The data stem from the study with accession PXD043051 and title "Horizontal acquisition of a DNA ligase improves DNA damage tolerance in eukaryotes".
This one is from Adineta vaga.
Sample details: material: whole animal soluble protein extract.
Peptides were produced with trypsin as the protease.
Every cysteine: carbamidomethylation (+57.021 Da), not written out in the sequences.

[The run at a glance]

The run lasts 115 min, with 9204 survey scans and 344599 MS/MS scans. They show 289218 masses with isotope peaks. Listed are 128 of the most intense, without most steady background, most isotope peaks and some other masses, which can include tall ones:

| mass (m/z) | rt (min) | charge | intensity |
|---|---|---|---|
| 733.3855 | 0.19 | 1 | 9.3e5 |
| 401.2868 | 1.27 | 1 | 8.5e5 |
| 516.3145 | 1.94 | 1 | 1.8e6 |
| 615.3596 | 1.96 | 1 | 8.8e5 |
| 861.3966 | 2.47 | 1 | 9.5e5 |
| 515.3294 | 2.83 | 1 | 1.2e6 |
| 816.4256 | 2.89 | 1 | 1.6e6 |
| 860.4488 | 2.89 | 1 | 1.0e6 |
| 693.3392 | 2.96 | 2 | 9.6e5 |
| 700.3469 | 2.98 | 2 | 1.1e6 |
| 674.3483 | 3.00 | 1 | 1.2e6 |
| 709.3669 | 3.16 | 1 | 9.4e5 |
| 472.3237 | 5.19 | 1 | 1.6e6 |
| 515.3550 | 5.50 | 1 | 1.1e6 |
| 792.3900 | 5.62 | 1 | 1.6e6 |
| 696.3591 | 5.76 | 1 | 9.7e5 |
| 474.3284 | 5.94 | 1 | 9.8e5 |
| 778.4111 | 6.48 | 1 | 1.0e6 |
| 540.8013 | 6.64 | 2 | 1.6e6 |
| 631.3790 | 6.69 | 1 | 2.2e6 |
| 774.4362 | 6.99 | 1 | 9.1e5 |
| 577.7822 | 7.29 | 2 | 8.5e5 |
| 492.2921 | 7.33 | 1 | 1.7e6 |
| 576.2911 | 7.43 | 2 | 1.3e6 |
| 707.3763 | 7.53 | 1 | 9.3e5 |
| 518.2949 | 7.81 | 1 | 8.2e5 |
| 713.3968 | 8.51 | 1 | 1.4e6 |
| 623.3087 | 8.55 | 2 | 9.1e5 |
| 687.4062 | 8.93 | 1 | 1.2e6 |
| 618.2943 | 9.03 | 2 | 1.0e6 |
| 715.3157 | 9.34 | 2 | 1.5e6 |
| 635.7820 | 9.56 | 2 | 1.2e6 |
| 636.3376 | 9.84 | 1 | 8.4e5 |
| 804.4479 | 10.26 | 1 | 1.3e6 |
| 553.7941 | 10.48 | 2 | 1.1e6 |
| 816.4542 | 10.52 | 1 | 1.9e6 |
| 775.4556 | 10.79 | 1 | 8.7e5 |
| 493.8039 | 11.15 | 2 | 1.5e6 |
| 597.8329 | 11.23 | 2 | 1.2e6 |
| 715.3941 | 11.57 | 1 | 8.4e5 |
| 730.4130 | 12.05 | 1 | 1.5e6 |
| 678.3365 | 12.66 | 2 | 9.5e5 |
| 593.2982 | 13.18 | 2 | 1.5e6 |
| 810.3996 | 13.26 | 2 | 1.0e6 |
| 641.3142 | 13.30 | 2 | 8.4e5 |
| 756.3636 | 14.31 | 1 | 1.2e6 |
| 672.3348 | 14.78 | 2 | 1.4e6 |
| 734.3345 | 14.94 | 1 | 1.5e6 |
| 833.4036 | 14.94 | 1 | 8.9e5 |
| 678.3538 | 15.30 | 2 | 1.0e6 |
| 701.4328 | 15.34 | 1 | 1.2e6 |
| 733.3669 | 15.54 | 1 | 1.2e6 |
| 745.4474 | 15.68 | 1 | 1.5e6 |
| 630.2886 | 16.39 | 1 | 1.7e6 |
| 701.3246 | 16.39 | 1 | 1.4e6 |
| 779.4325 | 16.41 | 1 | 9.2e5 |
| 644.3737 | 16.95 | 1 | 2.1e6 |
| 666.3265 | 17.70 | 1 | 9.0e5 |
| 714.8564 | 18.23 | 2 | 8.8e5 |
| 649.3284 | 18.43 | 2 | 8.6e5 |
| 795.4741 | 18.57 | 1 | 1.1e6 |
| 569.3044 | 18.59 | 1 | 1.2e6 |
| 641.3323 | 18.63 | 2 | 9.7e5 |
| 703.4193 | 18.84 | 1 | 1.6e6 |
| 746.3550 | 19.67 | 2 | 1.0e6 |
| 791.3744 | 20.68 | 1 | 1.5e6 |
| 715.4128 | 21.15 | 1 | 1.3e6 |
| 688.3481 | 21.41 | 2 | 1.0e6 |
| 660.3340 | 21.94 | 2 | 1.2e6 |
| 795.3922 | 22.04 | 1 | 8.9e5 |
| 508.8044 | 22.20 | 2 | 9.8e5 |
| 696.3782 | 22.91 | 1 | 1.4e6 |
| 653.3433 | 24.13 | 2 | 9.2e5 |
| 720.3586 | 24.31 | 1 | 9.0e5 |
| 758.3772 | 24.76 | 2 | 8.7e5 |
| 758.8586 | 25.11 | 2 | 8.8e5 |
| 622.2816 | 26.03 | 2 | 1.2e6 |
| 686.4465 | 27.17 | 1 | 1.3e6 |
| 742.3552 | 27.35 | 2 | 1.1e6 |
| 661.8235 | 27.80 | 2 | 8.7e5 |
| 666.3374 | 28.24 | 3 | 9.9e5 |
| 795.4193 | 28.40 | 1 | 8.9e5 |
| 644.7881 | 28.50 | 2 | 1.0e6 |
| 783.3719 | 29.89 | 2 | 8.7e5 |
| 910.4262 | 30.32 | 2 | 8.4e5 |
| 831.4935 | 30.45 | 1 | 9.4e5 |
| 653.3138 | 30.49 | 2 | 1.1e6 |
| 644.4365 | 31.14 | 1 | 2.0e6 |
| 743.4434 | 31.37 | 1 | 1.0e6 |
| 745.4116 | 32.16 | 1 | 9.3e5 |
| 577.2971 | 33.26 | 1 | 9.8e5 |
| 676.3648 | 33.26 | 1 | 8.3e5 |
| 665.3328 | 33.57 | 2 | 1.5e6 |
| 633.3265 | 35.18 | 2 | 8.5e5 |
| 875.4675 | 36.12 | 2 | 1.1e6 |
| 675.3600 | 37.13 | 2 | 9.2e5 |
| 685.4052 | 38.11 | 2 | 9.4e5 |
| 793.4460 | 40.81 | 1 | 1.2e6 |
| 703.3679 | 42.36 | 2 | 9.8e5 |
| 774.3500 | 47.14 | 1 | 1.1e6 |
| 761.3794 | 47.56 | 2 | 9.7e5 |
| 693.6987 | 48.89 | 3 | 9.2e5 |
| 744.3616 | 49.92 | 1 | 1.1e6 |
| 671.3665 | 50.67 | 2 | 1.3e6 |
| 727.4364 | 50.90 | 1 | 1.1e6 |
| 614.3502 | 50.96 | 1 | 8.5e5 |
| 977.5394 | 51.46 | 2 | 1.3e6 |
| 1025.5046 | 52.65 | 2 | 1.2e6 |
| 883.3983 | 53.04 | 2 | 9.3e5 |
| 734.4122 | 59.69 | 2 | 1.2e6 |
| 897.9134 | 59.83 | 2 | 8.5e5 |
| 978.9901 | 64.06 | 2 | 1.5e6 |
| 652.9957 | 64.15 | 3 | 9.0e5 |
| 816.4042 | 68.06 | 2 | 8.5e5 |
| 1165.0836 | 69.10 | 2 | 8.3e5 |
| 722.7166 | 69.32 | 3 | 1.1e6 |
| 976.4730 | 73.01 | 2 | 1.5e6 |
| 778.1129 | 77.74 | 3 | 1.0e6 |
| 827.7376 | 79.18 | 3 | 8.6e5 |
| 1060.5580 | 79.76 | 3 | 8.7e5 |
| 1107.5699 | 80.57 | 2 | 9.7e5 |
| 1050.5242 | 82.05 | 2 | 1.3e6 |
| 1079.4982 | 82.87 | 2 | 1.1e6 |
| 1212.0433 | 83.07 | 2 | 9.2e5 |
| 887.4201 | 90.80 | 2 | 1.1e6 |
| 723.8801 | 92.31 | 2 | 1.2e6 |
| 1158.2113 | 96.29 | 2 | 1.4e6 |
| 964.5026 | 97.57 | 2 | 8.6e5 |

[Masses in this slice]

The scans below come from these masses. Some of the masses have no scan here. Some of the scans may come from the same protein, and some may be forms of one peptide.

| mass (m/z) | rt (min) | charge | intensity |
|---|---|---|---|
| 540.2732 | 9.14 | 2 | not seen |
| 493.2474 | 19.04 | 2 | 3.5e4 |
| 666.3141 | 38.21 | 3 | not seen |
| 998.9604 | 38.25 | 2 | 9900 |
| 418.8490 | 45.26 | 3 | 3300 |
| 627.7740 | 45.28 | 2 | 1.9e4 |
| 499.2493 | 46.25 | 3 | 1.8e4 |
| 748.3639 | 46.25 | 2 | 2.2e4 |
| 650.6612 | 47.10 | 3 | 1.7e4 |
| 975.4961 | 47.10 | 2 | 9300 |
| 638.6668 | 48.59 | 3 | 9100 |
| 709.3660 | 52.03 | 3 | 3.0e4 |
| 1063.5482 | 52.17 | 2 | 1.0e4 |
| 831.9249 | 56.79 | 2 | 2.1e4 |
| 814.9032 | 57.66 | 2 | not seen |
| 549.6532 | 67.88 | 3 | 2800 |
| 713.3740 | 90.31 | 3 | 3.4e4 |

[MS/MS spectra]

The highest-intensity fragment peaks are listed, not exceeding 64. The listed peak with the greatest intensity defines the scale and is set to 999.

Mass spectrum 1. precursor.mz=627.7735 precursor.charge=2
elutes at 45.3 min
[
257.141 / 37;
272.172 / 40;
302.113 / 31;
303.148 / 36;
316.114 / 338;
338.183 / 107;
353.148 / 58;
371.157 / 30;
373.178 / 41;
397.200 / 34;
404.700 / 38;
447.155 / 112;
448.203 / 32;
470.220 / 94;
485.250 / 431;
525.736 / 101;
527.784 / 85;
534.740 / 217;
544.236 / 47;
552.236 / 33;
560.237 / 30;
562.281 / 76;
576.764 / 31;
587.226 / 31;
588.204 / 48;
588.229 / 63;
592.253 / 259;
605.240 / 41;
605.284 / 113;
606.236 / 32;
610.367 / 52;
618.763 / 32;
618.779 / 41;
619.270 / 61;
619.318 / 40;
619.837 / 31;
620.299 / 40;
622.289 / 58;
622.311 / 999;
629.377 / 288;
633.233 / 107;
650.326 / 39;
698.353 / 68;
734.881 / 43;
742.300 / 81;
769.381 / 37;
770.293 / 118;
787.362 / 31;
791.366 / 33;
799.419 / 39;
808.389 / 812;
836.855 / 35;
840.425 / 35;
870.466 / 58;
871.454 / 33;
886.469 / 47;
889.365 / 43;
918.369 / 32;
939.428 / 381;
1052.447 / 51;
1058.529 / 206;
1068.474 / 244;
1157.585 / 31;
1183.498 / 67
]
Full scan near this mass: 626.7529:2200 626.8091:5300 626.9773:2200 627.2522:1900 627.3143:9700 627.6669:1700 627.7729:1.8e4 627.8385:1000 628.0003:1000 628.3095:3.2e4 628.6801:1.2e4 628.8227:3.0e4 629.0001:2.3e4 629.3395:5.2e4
Matched peaks:
y4-NH3++	303.148
b3+	316.114
y2+	338.183
y5++	404.700
b4+	447.155
y6++	470.220
y3+	485.250
y7-H2O++	525.736
y7++	534.740
y8++	592.253
a5+	605.240
y4-NH3+	605.284
parent-H2O++	618.763
y4+	622.311
b5+	633.233
a6+	742.300
b6+	770.293
y5-NH3+	791.366
y5+	808.389
y6+	939.428
y7+	1068.474
y8+	1183.498
Top candidate: ADEMWHFYR (99%)

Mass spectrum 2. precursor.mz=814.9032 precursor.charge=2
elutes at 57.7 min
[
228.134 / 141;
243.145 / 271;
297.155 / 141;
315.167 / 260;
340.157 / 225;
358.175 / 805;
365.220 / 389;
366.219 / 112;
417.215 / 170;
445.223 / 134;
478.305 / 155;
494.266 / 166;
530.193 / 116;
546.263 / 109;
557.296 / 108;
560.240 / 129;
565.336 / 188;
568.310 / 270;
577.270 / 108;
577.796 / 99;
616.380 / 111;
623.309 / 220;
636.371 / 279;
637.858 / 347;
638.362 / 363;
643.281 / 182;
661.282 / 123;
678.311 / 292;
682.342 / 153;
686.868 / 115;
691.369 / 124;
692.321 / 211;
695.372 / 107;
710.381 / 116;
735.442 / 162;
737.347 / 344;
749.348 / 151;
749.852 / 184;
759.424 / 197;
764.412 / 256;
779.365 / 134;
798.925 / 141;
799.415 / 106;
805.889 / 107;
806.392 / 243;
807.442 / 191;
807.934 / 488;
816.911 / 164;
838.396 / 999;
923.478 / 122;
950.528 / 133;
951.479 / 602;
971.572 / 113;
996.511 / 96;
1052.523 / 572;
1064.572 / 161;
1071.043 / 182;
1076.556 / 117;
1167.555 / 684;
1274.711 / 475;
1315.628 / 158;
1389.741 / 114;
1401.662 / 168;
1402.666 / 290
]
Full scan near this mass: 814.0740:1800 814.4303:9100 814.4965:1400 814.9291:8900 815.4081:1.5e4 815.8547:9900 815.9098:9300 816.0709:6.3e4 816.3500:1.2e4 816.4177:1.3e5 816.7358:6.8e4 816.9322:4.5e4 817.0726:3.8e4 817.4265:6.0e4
Matched peaks: -
Top candidate: no reliable match

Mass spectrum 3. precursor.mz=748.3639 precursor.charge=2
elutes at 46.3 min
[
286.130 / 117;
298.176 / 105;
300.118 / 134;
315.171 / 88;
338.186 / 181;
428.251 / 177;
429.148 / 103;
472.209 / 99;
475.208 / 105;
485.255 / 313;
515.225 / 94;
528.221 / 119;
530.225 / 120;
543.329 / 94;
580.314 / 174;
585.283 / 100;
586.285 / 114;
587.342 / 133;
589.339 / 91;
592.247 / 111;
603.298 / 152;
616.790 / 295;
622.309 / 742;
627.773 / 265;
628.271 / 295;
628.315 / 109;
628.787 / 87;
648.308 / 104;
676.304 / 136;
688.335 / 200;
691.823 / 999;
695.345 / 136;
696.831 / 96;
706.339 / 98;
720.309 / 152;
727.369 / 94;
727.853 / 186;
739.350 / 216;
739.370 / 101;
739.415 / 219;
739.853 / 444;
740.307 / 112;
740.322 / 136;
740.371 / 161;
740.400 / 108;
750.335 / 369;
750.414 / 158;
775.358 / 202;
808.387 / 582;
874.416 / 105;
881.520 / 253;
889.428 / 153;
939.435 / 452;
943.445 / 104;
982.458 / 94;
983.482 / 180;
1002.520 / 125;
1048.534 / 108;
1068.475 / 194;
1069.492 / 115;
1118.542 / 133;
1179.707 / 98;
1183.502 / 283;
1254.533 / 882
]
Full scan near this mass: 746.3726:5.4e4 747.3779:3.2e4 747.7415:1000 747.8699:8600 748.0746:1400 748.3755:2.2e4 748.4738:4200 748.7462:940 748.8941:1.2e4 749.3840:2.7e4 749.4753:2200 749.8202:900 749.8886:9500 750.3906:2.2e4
Against scan 1, this peptide measures about 241.18 Da heavier. Recurring here: that scan's y2+, y3+, y4+, y5+, y6+, y7+, y8+ and y8++. Shifted by that mass: scan 1's b4+ to 688.335 (b6+ here), b5+ to 874.416 (b7+ here).
Matched peaks:
y2+	338.186
b4+	428.251
y3+	485.255
y8++	592.247
y4+	622.309
y9++	627.773
y9++ iso1	628.271
b6+	688.335
y10++	691.823
parent-H2O++	739.350
parent-NH3++	739.853
y5+	808.387
b7+	874.416
y6+	939.435
y7+	1068.475
y8+	1183.502
y9+	1254.533
Top candidate: IKADEMWHFYR (99%)

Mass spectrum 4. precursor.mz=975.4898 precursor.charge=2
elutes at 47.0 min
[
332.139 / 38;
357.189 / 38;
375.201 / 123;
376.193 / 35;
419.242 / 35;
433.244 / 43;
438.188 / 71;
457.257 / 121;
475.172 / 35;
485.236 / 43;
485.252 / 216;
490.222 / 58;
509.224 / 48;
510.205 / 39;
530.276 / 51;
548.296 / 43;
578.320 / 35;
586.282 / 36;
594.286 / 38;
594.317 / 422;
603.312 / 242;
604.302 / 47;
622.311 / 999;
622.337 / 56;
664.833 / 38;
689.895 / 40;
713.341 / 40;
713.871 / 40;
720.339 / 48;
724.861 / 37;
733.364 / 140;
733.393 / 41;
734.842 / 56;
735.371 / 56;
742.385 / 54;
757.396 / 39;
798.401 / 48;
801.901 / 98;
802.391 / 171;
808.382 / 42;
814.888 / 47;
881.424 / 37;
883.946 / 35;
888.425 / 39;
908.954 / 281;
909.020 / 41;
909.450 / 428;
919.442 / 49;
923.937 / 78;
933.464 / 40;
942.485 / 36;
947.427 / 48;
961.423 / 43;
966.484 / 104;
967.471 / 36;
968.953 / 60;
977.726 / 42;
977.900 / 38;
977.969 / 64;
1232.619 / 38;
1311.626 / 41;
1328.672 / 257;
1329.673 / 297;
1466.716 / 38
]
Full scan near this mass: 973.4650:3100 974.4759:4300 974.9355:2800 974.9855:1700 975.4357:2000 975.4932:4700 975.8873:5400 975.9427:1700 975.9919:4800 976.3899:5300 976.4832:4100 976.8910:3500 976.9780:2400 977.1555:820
Matched peaks:
y3-H2O+	357.189
y3+	375.201
int YHH	438.188
a4+	457.257
b4+	485.252
y4+	490.222
int AYHH	509.224
y5-NH3+	586.282
a5+	594.317
y5+	603.312
b5-H2O+	604.302
b5+	622.311
y12++	664.833
y13-NH3++	724.861
y13++	733.364
y14++	801.901
b16++	888.425
parent-H2O++	966.484
b11+	1232.619
y12-NH3+	1311.626
y12+	1328.672
b12-H2O+	1329.673
Top candidate: LAYHHPGTLIT[Formyl]DLDAER (45%); alternatively LAYHHPGT[Formyl]LITDLDAER (40%)
The fragments leave the site open.

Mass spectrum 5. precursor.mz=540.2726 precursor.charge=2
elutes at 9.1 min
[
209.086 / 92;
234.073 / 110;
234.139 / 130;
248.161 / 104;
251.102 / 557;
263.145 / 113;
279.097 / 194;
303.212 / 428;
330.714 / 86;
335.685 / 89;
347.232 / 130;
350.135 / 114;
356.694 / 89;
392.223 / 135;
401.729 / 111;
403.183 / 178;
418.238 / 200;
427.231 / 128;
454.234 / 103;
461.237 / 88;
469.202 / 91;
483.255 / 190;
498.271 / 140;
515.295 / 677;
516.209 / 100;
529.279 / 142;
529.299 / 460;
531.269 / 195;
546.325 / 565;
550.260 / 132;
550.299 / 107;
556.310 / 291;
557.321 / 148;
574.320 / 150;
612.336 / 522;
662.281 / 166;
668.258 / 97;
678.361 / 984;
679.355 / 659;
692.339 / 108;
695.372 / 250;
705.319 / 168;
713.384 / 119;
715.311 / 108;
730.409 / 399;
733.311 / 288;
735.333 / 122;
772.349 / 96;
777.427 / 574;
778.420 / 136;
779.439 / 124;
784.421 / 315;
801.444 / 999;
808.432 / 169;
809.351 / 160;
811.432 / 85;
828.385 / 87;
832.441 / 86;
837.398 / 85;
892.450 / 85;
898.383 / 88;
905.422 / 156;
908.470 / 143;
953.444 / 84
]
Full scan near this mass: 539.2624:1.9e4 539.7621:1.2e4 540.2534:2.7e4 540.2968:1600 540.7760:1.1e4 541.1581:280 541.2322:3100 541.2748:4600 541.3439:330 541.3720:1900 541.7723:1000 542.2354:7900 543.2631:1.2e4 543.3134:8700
Matched peaks:
y2+	303.212
y3+	418.238
y4-NH3+	498.271
y4+	515.295
parent-H2O++	531.269
y5+	678.361
y6+	777.427
b8+	905.422
y7+	908.470
Top candidate: GNMVYPDKR (95%)

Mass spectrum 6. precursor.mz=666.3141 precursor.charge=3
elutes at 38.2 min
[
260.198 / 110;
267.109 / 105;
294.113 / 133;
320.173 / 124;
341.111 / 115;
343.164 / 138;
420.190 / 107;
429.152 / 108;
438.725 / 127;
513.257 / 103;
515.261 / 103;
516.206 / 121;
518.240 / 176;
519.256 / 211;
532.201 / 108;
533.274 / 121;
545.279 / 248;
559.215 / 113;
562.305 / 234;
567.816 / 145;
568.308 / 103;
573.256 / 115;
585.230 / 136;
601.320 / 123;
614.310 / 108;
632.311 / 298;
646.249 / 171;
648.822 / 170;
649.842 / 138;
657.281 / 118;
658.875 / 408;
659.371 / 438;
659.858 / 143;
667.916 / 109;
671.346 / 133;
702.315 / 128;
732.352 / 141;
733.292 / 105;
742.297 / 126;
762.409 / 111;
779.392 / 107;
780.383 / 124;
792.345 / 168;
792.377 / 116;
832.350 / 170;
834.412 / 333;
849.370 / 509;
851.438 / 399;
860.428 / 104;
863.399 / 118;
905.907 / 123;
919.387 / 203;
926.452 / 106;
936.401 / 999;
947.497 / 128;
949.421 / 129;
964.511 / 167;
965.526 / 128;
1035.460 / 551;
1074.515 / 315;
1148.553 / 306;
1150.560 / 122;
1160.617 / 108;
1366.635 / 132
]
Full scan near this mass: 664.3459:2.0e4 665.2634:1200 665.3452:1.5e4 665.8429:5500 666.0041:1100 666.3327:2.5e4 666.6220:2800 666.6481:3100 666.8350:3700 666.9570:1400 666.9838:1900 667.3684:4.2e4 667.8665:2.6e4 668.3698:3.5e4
Matched peaks:
y10++	518.240
y5+	545.279
b6-H2O+	585.230
y6-H2O+	614.310
y6+	632.311
b7+	702.315
y7+	792.345
b8-NH3+	832.350
b8+	849.370
y9-NH3+	919.387
y9+	936.401
y10+	1035.460
b11+	1148.553
Top candidate: ASDQSNVFLVSGCSGHGFK (90%)

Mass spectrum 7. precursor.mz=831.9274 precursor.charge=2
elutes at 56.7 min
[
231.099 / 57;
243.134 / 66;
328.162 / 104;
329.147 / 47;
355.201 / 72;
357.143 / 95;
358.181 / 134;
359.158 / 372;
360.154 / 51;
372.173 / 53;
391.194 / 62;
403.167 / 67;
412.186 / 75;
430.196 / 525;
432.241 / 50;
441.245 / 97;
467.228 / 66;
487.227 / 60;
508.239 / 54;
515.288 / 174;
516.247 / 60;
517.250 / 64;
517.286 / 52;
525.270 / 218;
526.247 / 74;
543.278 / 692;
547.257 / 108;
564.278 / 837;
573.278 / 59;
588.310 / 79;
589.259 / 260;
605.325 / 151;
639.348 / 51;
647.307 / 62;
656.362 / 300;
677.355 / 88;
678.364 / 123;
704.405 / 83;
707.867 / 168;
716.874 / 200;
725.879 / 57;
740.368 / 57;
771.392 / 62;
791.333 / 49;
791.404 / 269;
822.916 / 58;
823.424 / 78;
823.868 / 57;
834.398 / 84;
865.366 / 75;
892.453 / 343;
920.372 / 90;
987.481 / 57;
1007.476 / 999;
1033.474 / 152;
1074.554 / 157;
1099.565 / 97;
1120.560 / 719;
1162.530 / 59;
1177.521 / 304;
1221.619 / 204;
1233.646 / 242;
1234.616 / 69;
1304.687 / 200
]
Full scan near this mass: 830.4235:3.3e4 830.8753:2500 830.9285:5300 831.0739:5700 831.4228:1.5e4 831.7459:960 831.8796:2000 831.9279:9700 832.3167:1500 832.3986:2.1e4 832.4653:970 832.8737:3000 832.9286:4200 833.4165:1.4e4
Matched peaks:
b2+	231.099
int EQA	329.147
b3+	359.158
b4-H2O+	412.186
b4+	430.196
y3+	467.228
b5-H2O+	525.270
b5-NH3+	526.247
b5+	543.278
y4-NH3+	547.257
y4+	564.278
b6+	656.362
y5+	677.355
y12-H2O++	707.867
y12++	716.874
b7+	771.392
y6+	791.404
parent-H2O++	822.916
parent-H2O++ iso1	823.424
y7+	892.453
y8+	1007.476
b10+	1099.565
y9+	1120.560
y10+	1233.646
y11+	1304.687
Top candidate: TEQALIDTNLPYER (99%)

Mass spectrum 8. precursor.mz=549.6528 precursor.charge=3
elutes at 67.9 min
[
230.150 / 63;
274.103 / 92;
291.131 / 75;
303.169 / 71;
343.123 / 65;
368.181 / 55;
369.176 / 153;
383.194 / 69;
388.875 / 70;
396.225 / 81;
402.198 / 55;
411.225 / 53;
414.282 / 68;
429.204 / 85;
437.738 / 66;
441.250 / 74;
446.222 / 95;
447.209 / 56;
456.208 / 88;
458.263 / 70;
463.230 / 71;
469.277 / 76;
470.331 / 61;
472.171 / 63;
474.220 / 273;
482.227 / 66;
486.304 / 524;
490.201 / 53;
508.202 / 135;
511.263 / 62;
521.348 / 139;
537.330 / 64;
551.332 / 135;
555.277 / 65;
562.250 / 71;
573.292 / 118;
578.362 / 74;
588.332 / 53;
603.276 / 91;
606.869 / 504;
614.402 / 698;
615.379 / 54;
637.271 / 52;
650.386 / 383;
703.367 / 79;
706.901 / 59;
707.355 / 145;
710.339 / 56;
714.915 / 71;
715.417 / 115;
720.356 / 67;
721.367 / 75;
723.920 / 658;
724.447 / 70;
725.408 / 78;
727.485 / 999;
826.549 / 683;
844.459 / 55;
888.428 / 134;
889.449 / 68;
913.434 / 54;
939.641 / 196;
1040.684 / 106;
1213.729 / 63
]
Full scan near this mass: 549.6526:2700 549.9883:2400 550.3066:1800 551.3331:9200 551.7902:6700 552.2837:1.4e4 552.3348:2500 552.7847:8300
Matched peaks: -
Top candidate: none found

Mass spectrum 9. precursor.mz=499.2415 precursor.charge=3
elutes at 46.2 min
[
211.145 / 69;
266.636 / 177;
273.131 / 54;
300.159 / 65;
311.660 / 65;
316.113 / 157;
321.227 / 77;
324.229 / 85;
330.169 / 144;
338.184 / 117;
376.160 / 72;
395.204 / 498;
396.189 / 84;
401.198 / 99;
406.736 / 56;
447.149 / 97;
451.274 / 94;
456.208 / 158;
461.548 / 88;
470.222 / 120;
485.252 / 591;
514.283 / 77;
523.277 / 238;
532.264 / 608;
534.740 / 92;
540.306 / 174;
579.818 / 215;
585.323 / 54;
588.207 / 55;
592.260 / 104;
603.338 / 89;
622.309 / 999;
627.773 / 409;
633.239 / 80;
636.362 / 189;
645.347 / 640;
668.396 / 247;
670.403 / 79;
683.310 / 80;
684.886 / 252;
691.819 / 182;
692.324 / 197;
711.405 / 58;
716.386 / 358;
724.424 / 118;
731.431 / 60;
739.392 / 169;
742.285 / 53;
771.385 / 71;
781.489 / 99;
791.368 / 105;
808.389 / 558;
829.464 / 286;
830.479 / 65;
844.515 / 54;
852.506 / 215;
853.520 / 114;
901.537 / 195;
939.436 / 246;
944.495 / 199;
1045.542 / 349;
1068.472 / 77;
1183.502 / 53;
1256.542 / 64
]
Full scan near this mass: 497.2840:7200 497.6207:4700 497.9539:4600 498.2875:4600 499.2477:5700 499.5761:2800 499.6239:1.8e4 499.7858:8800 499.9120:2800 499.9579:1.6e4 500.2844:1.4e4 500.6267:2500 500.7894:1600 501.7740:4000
Same neutral mass as scan 3, in a different charge state and at about the same time. The peaks in common include that scan's y4+, y5+, y6+, y7+, y8+, y8++, y9++ and y10++.
Matched peaks:
y4++	311.660
int ADE	316.113
y2+	338.184
y5-NH3++	396.189
y10+++	461.548
y6++	470.222
y3+	485.252
y7++	534.740
y8++	592.260
y4+	622.309
y9++	627.773
y10-NH3++	683.310
y10++	691.819
y10++ iso1	692.324
y5-NH3+	791.368
y5+	808.389
y6+	939.436
y7+	1068.472
y8+	1183.502
Top candidate: IKADEMWHFYR (99%)
Further peaks fit a co-eluting peptide: KPLITDLALHYGR/3 at m/z 499.62, with y3+ 395.204, y4+ 532.264, y5+ 645.347, b6+ 668.396, y6+ 716.386, b7+ 781.489, y8+ 944.495, y9+ 1045.542

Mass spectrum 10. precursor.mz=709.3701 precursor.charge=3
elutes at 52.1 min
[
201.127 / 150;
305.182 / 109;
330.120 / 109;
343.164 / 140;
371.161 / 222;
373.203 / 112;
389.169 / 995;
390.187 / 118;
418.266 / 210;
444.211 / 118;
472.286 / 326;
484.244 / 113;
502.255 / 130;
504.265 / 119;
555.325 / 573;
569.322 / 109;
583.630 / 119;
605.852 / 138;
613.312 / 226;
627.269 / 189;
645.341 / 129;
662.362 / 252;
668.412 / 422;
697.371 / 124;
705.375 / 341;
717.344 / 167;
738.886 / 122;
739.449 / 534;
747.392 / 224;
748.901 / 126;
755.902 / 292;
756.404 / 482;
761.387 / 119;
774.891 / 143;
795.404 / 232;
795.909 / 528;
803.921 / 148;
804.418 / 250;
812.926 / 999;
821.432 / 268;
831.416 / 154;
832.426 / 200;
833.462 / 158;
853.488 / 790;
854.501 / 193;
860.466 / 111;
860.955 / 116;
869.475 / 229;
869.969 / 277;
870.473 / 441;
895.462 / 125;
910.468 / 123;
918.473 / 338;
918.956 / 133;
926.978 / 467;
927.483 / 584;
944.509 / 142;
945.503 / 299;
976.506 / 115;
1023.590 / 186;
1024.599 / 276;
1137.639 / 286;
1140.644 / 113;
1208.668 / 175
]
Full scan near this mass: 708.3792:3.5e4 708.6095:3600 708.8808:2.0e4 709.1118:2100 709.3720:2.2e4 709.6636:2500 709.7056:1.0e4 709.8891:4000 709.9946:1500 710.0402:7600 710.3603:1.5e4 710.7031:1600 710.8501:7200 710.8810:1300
Matched peaks:
y4-NH3++	201.127
y3+	305.182
int DIN	343.164
b4-H2O+	371.161
b4+	389.169
y4+	418.266
int DINT	444.211
b5-H2O+	484.244
b5+	502.255
y5+	555.325
y11++	569.322
y6+	668.412
y14++	705.375
b7+	717.344
y7+	739.449
y15-NH3++	747.392
y15++	755.902
y15++ iso1	756.404
y16-H2O++	803.921
y16-NH3++	804.418
y16++	812.926
y8+	853.488
y17-H2O++	860.466
y17-NH3++	860.955
y17++	869.475
y17++ iso1	869.969
y17++ iso2	870.473
y18-NH3++	918.473
y18++	926.978
y18++ iso1	927.483
y19++	976.506
y10+	1023.590
y11+	1137.639
y12+	1208.668
Top candidate: SSVDINTSNANGLNALHLASK (75%)

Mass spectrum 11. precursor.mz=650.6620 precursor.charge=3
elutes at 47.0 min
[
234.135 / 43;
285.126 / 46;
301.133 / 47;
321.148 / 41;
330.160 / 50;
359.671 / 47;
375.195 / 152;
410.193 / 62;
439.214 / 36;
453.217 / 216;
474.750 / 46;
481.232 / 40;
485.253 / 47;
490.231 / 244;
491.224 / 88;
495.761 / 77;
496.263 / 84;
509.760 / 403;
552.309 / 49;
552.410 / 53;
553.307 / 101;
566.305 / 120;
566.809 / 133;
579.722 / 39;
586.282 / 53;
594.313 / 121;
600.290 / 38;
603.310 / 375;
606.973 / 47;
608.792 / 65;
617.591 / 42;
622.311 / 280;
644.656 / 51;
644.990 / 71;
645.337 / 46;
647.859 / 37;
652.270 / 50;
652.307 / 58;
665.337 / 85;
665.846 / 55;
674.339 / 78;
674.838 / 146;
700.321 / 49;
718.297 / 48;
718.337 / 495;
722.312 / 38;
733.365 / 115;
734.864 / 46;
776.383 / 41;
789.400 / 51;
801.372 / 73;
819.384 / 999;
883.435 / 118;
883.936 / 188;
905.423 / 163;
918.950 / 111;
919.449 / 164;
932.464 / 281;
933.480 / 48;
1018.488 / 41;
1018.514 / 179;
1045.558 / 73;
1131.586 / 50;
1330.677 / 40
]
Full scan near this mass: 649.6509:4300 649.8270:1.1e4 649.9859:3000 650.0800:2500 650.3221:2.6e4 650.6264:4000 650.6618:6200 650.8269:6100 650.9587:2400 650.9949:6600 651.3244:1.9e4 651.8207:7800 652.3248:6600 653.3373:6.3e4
Matched peaks:
int YH	301.133
y6++	359.671
y3+	375.195
y7++	410.193
b8++	453.217
b4+	485.253
y4+	490.231
b9++	509.760
b10++	566.305
b10++ iso1	566.809
y5-NH3+	586.282
a5+	594.313
y5+	603.310
b5+	622.311
parent-H2O+++	644.656
parent-NH3+++	644.990
b12-H2O++	665.337
b12++	674.339
y6-H2O+	700.321
y6+	718.337
y13++	733.365
b7+	776.383
y7-H2O+	801.372
y7+	819.384
y15++	883.435
y15++ iso1	883.936
b8+	905.423
y16++	918.950
y16++ iso1	919.449
y8+	932.464
b9+	1018.514
y9+	1045.558
b10+	1131.586
Top candidate: LAYHHPGT[Formyl]LITDLDAER (90%)

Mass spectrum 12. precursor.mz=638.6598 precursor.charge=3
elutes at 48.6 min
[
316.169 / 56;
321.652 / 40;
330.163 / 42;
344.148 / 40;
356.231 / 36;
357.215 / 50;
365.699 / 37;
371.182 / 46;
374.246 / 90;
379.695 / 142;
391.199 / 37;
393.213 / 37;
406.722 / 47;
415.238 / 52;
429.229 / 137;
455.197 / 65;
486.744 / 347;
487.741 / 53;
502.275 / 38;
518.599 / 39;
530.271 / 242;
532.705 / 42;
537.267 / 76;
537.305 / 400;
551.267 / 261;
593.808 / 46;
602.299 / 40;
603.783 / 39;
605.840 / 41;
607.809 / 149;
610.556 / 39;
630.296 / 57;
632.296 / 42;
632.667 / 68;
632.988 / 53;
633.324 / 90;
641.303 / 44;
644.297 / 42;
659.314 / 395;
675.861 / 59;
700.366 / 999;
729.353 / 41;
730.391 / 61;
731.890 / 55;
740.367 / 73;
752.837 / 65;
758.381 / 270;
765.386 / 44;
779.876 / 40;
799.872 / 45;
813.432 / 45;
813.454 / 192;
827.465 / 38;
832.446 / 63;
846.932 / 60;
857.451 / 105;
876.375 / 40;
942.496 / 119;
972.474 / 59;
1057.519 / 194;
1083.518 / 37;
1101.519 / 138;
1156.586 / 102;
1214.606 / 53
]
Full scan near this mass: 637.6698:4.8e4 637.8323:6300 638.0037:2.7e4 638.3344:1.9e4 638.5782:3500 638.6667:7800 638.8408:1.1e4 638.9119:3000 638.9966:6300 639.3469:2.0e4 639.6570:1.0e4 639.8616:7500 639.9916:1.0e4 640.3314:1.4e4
Matched peaks:
b5-NH3++	321.652
b5++	330.163
y3-H2O+	356.231
y3-NH3+	357.215
b6-NH3++	371.182
b6++	379.695
int YQV	391.199
b3+	393.213
b7++	429.229
b8++	486.744
a4+	502.275
b4+	530.271
y4+	537.305
b9++	551.267
b10++	607.809
parent-NH3+++	632.988
parent-NH3+++ iso1	633.324
b5-H2O+	641.303
b5+	659.314
y5+	700.366
a6+	730.391
b6-H2O+	740.367
b6+	758.381
y6+	813.454
b7+	857.451
y7+	942.496
b8+	972.474
y8+	1057.519
b9-H2O+	1083.518
b9+	1101.519
y9+	1156.586
b10+	1214.606
Top candidate: KTYHEVVDEIYYQVK (99%)

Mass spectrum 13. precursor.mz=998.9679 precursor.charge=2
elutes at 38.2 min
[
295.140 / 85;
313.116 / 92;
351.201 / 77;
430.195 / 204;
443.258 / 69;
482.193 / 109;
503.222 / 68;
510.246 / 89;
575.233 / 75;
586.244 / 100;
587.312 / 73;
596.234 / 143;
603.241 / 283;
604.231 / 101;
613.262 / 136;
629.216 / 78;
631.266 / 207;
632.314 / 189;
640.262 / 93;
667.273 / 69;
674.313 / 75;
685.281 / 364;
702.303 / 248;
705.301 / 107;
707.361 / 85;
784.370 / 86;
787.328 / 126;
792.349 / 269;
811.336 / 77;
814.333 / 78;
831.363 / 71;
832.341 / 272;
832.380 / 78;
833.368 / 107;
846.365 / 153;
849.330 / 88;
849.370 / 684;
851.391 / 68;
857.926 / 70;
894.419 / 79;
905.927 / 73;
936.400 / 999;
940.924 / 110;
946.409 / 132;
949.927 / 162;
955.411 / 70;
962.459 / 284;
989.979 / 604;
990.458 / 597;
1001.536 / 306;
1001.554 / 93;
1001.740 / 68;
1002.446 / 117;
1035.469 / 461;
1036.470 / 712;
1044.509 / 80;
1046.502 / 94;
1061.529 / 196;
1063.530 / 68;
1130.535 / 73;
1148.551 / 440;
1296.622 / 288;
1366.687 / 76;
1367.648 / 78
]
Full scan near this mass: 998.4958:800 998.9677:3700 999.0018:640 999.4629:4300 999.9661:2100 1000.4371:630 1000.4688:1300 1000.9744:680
Same neutral mass as scan 6, at another charge and at about the same time. Shared peaks include scan 6's b7+, b8+, b11+, y6+, y7+, y9+ and y10+.
Matched peaks:
y3+	351.201
b6+	603.241
y6+	632.314
a7+	674.313
b7-NH3+	685.281
b7+	702.303
y7+	792.349
b8-H2O+	831.363
b8-NH3+	832.341
b8+	849.370
y9+	936.400
b9+	962.459
parent-NH3++	990.458
y10+	1035.469
b10-NH3+	1044.509
b10+	1061.529
b11-H2O+	1130.535
b11+	1148.551
Top candidate: ASDQSNVFLVSGCSGHGFK (99%)

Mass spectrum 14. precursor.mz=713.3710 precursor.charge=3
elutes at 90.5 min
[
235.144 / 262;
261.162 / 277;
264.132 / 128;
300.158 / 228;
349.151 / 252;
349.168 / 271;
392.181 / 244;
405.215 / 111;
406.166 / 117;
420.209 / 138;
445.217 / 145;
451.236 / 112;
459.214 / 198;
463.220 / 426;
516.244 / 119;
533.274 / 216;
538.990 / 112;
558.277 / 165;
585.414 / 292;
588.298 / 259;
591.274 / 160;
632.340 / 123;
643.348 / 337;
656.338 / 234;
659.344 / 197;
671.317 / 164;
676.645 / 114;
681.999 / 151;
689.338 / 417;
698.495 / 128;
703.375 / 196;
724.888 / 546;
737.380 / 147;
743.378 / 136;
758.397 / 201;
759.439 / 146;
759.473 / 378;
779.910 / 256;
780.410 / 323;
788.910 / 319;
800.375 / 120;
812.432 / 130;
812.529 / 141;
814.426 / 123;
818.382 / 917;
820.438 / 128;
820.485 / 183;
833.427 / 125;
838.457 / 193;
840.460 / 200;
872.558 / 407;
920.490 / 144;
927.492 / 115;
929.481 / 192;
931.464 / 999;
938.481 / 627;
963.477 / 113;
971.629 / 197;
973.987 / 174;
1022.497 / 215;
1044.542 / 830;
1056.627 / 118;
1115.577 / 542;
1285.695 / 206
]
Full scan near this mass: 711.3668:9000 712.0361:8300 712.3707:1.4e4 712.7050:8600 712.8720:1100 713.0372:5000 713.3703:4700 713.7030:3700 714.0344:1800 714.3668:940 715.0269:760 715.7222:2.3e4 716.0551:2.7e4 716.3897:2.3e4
Matched peaks:
a2+	235.144
int VEA	300.158
int QYG	349.151
b3+	392.181
int YGLA	405.215
b4-H2O+	445.217
y3+	451.236
b4+	463.220
y4+	588.298
y11++	643.348
y5-H2O+	671.317
y5+	689.338
y12++	724.888
y13-H2O++	779.910
y13-NH3++	780.410
y13++	788.910
y6-H2O+	800.375
y6+	818.382
y14++	838.457
y16-H2O++	929.481
y7+	931.464
y16++	938.481
b17-NH3++	973.987
y8+	1044.542
y9+	1115.577
y11+	1285.695
Top candidate: YVEAVQYGLAILETHFER (99%)

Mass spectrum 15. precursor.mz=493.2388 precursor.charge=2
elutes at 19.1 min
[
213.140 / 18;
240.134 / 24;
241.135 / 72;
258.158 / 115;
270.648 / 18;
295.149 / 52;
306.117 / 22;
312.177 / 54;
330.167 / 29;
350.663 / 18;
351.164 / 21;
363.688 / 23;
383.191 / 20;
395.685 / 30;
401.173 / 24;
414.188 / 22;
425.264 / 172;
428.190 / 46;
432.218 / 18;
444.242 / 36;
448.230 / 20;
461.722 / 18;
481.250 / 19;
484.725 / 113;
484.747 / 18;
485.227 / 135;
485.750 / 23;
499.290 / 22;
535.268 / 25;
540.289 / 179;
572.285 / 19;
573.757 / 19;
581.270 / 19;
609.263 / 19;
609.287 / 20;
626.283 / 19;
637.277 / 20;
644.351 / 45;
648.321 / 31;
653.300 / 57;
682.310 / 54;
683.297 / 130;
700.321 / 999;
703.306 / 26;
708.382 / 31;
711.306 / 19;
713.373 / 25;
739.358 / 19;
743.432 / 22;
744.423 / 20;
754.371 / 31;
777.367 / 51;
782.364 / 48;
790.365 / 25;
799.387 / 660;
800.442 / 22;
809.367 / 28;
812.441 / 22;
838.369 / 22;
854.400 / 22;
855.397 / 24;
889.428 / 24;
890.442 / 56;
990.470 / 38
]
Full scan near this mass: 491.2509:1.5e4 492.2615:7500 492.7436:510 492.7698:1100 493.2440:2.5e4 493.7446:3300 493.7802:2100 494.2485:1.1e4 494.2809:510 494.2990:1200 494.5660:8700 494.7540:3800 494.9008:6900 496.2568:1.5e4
Matched peaks:
a2+	258.158
y4++	270.648
y2-NH3+	295.149
y2+	312.177
y5++	350.663
y3+	425.264
parent-NH3++	484.725
parent-NH3++ iso1	485.227
y4+	540.289
y5-H2O+	682.310
y5-NH3+	683.297
y5+	700.321
y6-NH3+	782.364
y6+	799.387
Top candidate: WVCDIHR (98%)

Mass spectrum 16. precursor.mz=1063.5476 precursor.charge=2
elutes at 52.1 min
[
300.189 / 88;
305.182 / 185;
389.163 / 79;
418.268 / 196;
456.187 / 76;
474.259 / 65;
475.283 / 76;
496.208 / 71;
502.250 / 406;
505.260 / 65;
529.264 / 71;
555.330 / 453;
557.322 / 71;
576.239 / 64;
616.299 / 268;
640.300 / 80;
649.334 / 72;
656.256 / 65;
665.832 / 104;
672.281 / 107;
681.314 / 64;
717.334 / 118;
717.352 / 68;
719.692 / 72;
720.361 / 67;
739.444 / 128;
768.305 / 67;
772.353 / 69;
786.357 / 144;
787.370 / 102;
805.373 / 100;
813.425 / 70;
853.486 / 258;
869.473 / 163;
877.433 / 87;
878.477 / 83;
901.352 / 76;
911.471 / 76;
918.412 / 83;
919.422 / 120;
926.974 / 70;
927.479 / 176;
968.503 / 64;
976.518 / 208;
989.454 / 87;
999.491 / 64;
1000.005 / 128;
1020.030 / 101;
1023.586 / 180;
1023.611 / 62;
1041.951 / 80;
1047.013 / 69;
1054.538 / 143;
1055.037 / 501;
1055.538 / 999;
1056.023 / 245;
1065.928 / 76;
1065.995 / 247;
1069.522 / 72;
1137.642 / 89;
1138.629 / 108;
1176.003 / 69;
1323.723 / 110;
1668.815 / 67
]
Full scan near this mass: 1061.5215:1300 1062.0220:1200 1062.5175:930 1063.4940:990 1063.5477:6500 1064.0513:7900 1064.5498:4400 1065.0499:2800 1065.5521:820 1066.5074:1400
Matched peaks:
y3+	305.182
b4+	389.163
y4+	418.268
a5+	474.259
b5+	502.250
y5+	555.330
b6+	616.299
b7+	717.334
y7+	739.444
b8-H2O+	786.357
y8+	853.486
y17++	869.473
b18++	911.471
b9+	918.412
y18++	926.974
y19++	976.518
b10+	989.454
y20++	1020.030
y10+	1023.586
parent-H2O++	1054.538
parent-NH3++	1055.037
parent-NH3++ iso1	1055.538
y11+	1137.642
Top candidate: SSVDINTSNANGLNALHLASK (75%)

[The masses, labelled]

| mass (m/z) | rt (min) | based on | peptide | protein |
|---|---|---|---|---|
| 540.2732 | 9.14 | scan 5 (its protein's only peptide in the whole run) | GNMVYPDKR | Proteasomal ubiquitin receptor ADRM1-like protein (A0A815XLE4) (rests on one peptide) |
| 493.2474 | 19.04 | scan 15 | WVCDIHR | Methyltransferase domain-containing protein (A0A813YJM8) |
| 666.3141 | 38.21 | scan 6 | ASDQSNVFLVSGCSGHGFK | FAD dependent oxidoreductase domain-containing protein (A0A813XI86) |
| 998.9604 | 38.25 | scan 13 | ASDQSNVFLVSGCSGHGFK | FAD dependent oxidoreductase domain-containing protein (A0A813XI86) |
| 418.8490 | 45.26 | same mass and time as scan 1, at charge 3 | ADEMWHFYR | DUF985 domain-containing protein (A0A814M4Y2) |
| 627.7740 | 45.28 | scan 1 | ADEMWHFYR | DUF985 domain-containing protein (A0A814M4Y2) |
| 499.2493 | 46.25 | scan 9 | IKADEMWHFYR | DUF985 domain-containing protein (A0A814M4Y2) |
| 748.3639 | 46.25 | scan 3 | IKADEMWHFYR | DUF985 domain-containing protein (A0A814M4Y2) |
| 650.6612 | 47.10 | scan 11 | LAYHHPGT[Formyl]LITDLDAER | FAD dependent oxidoreductase domain-containing protein (A0A813XI86) |
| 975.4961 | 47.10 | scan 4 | LAYHHPGTLIT[Formyl]DLDAER (site uncertain) | FAD dependent oxidoreductase domain-containing protein (A0A813XI86) |
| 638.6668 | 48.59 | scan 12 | KTYHEVVDEIYYQVK | Pre-mRNA-splicing factor 38 (A0A814HBU0) |
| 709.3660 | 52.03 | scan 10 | SSVDINTSNANGLNALHLASK (uncertain) | - |
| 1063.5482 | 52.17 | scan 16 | SSVDINTSNANGLNALHLASK (uncertain) | - |
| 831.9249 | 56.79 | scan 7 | TEQALIDTNLPYER | FAD dependent oxidoreductase domain-containing protein (A0A813XI86) |
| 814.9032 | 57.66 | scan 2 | unknown | - |
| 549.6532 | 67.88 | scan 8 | unknown | - |
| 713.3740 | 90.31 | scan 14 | YVEAVQYGLAILETHFER | Uncharacterized protein (A0A814V8L0) |

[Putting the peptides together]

- Scans 1, 3 and 9: 2 peptides of DUF985 domain-containing protein (XAT740_LOCUS16857, A0A814M4Y2, Adineta ricciae). These scans cover residues 70-80 of its 181 residues.
- Scans 4, 6, 7, 11 and 13: 3 peptides of FAD dependent oxidoreductase domain-containing protein (EDS130_LOCUS8111, A0A813XI86, Adineta ricciae). These scans cover residues 99-112, 261-277 and 324-342 of its 373 residues.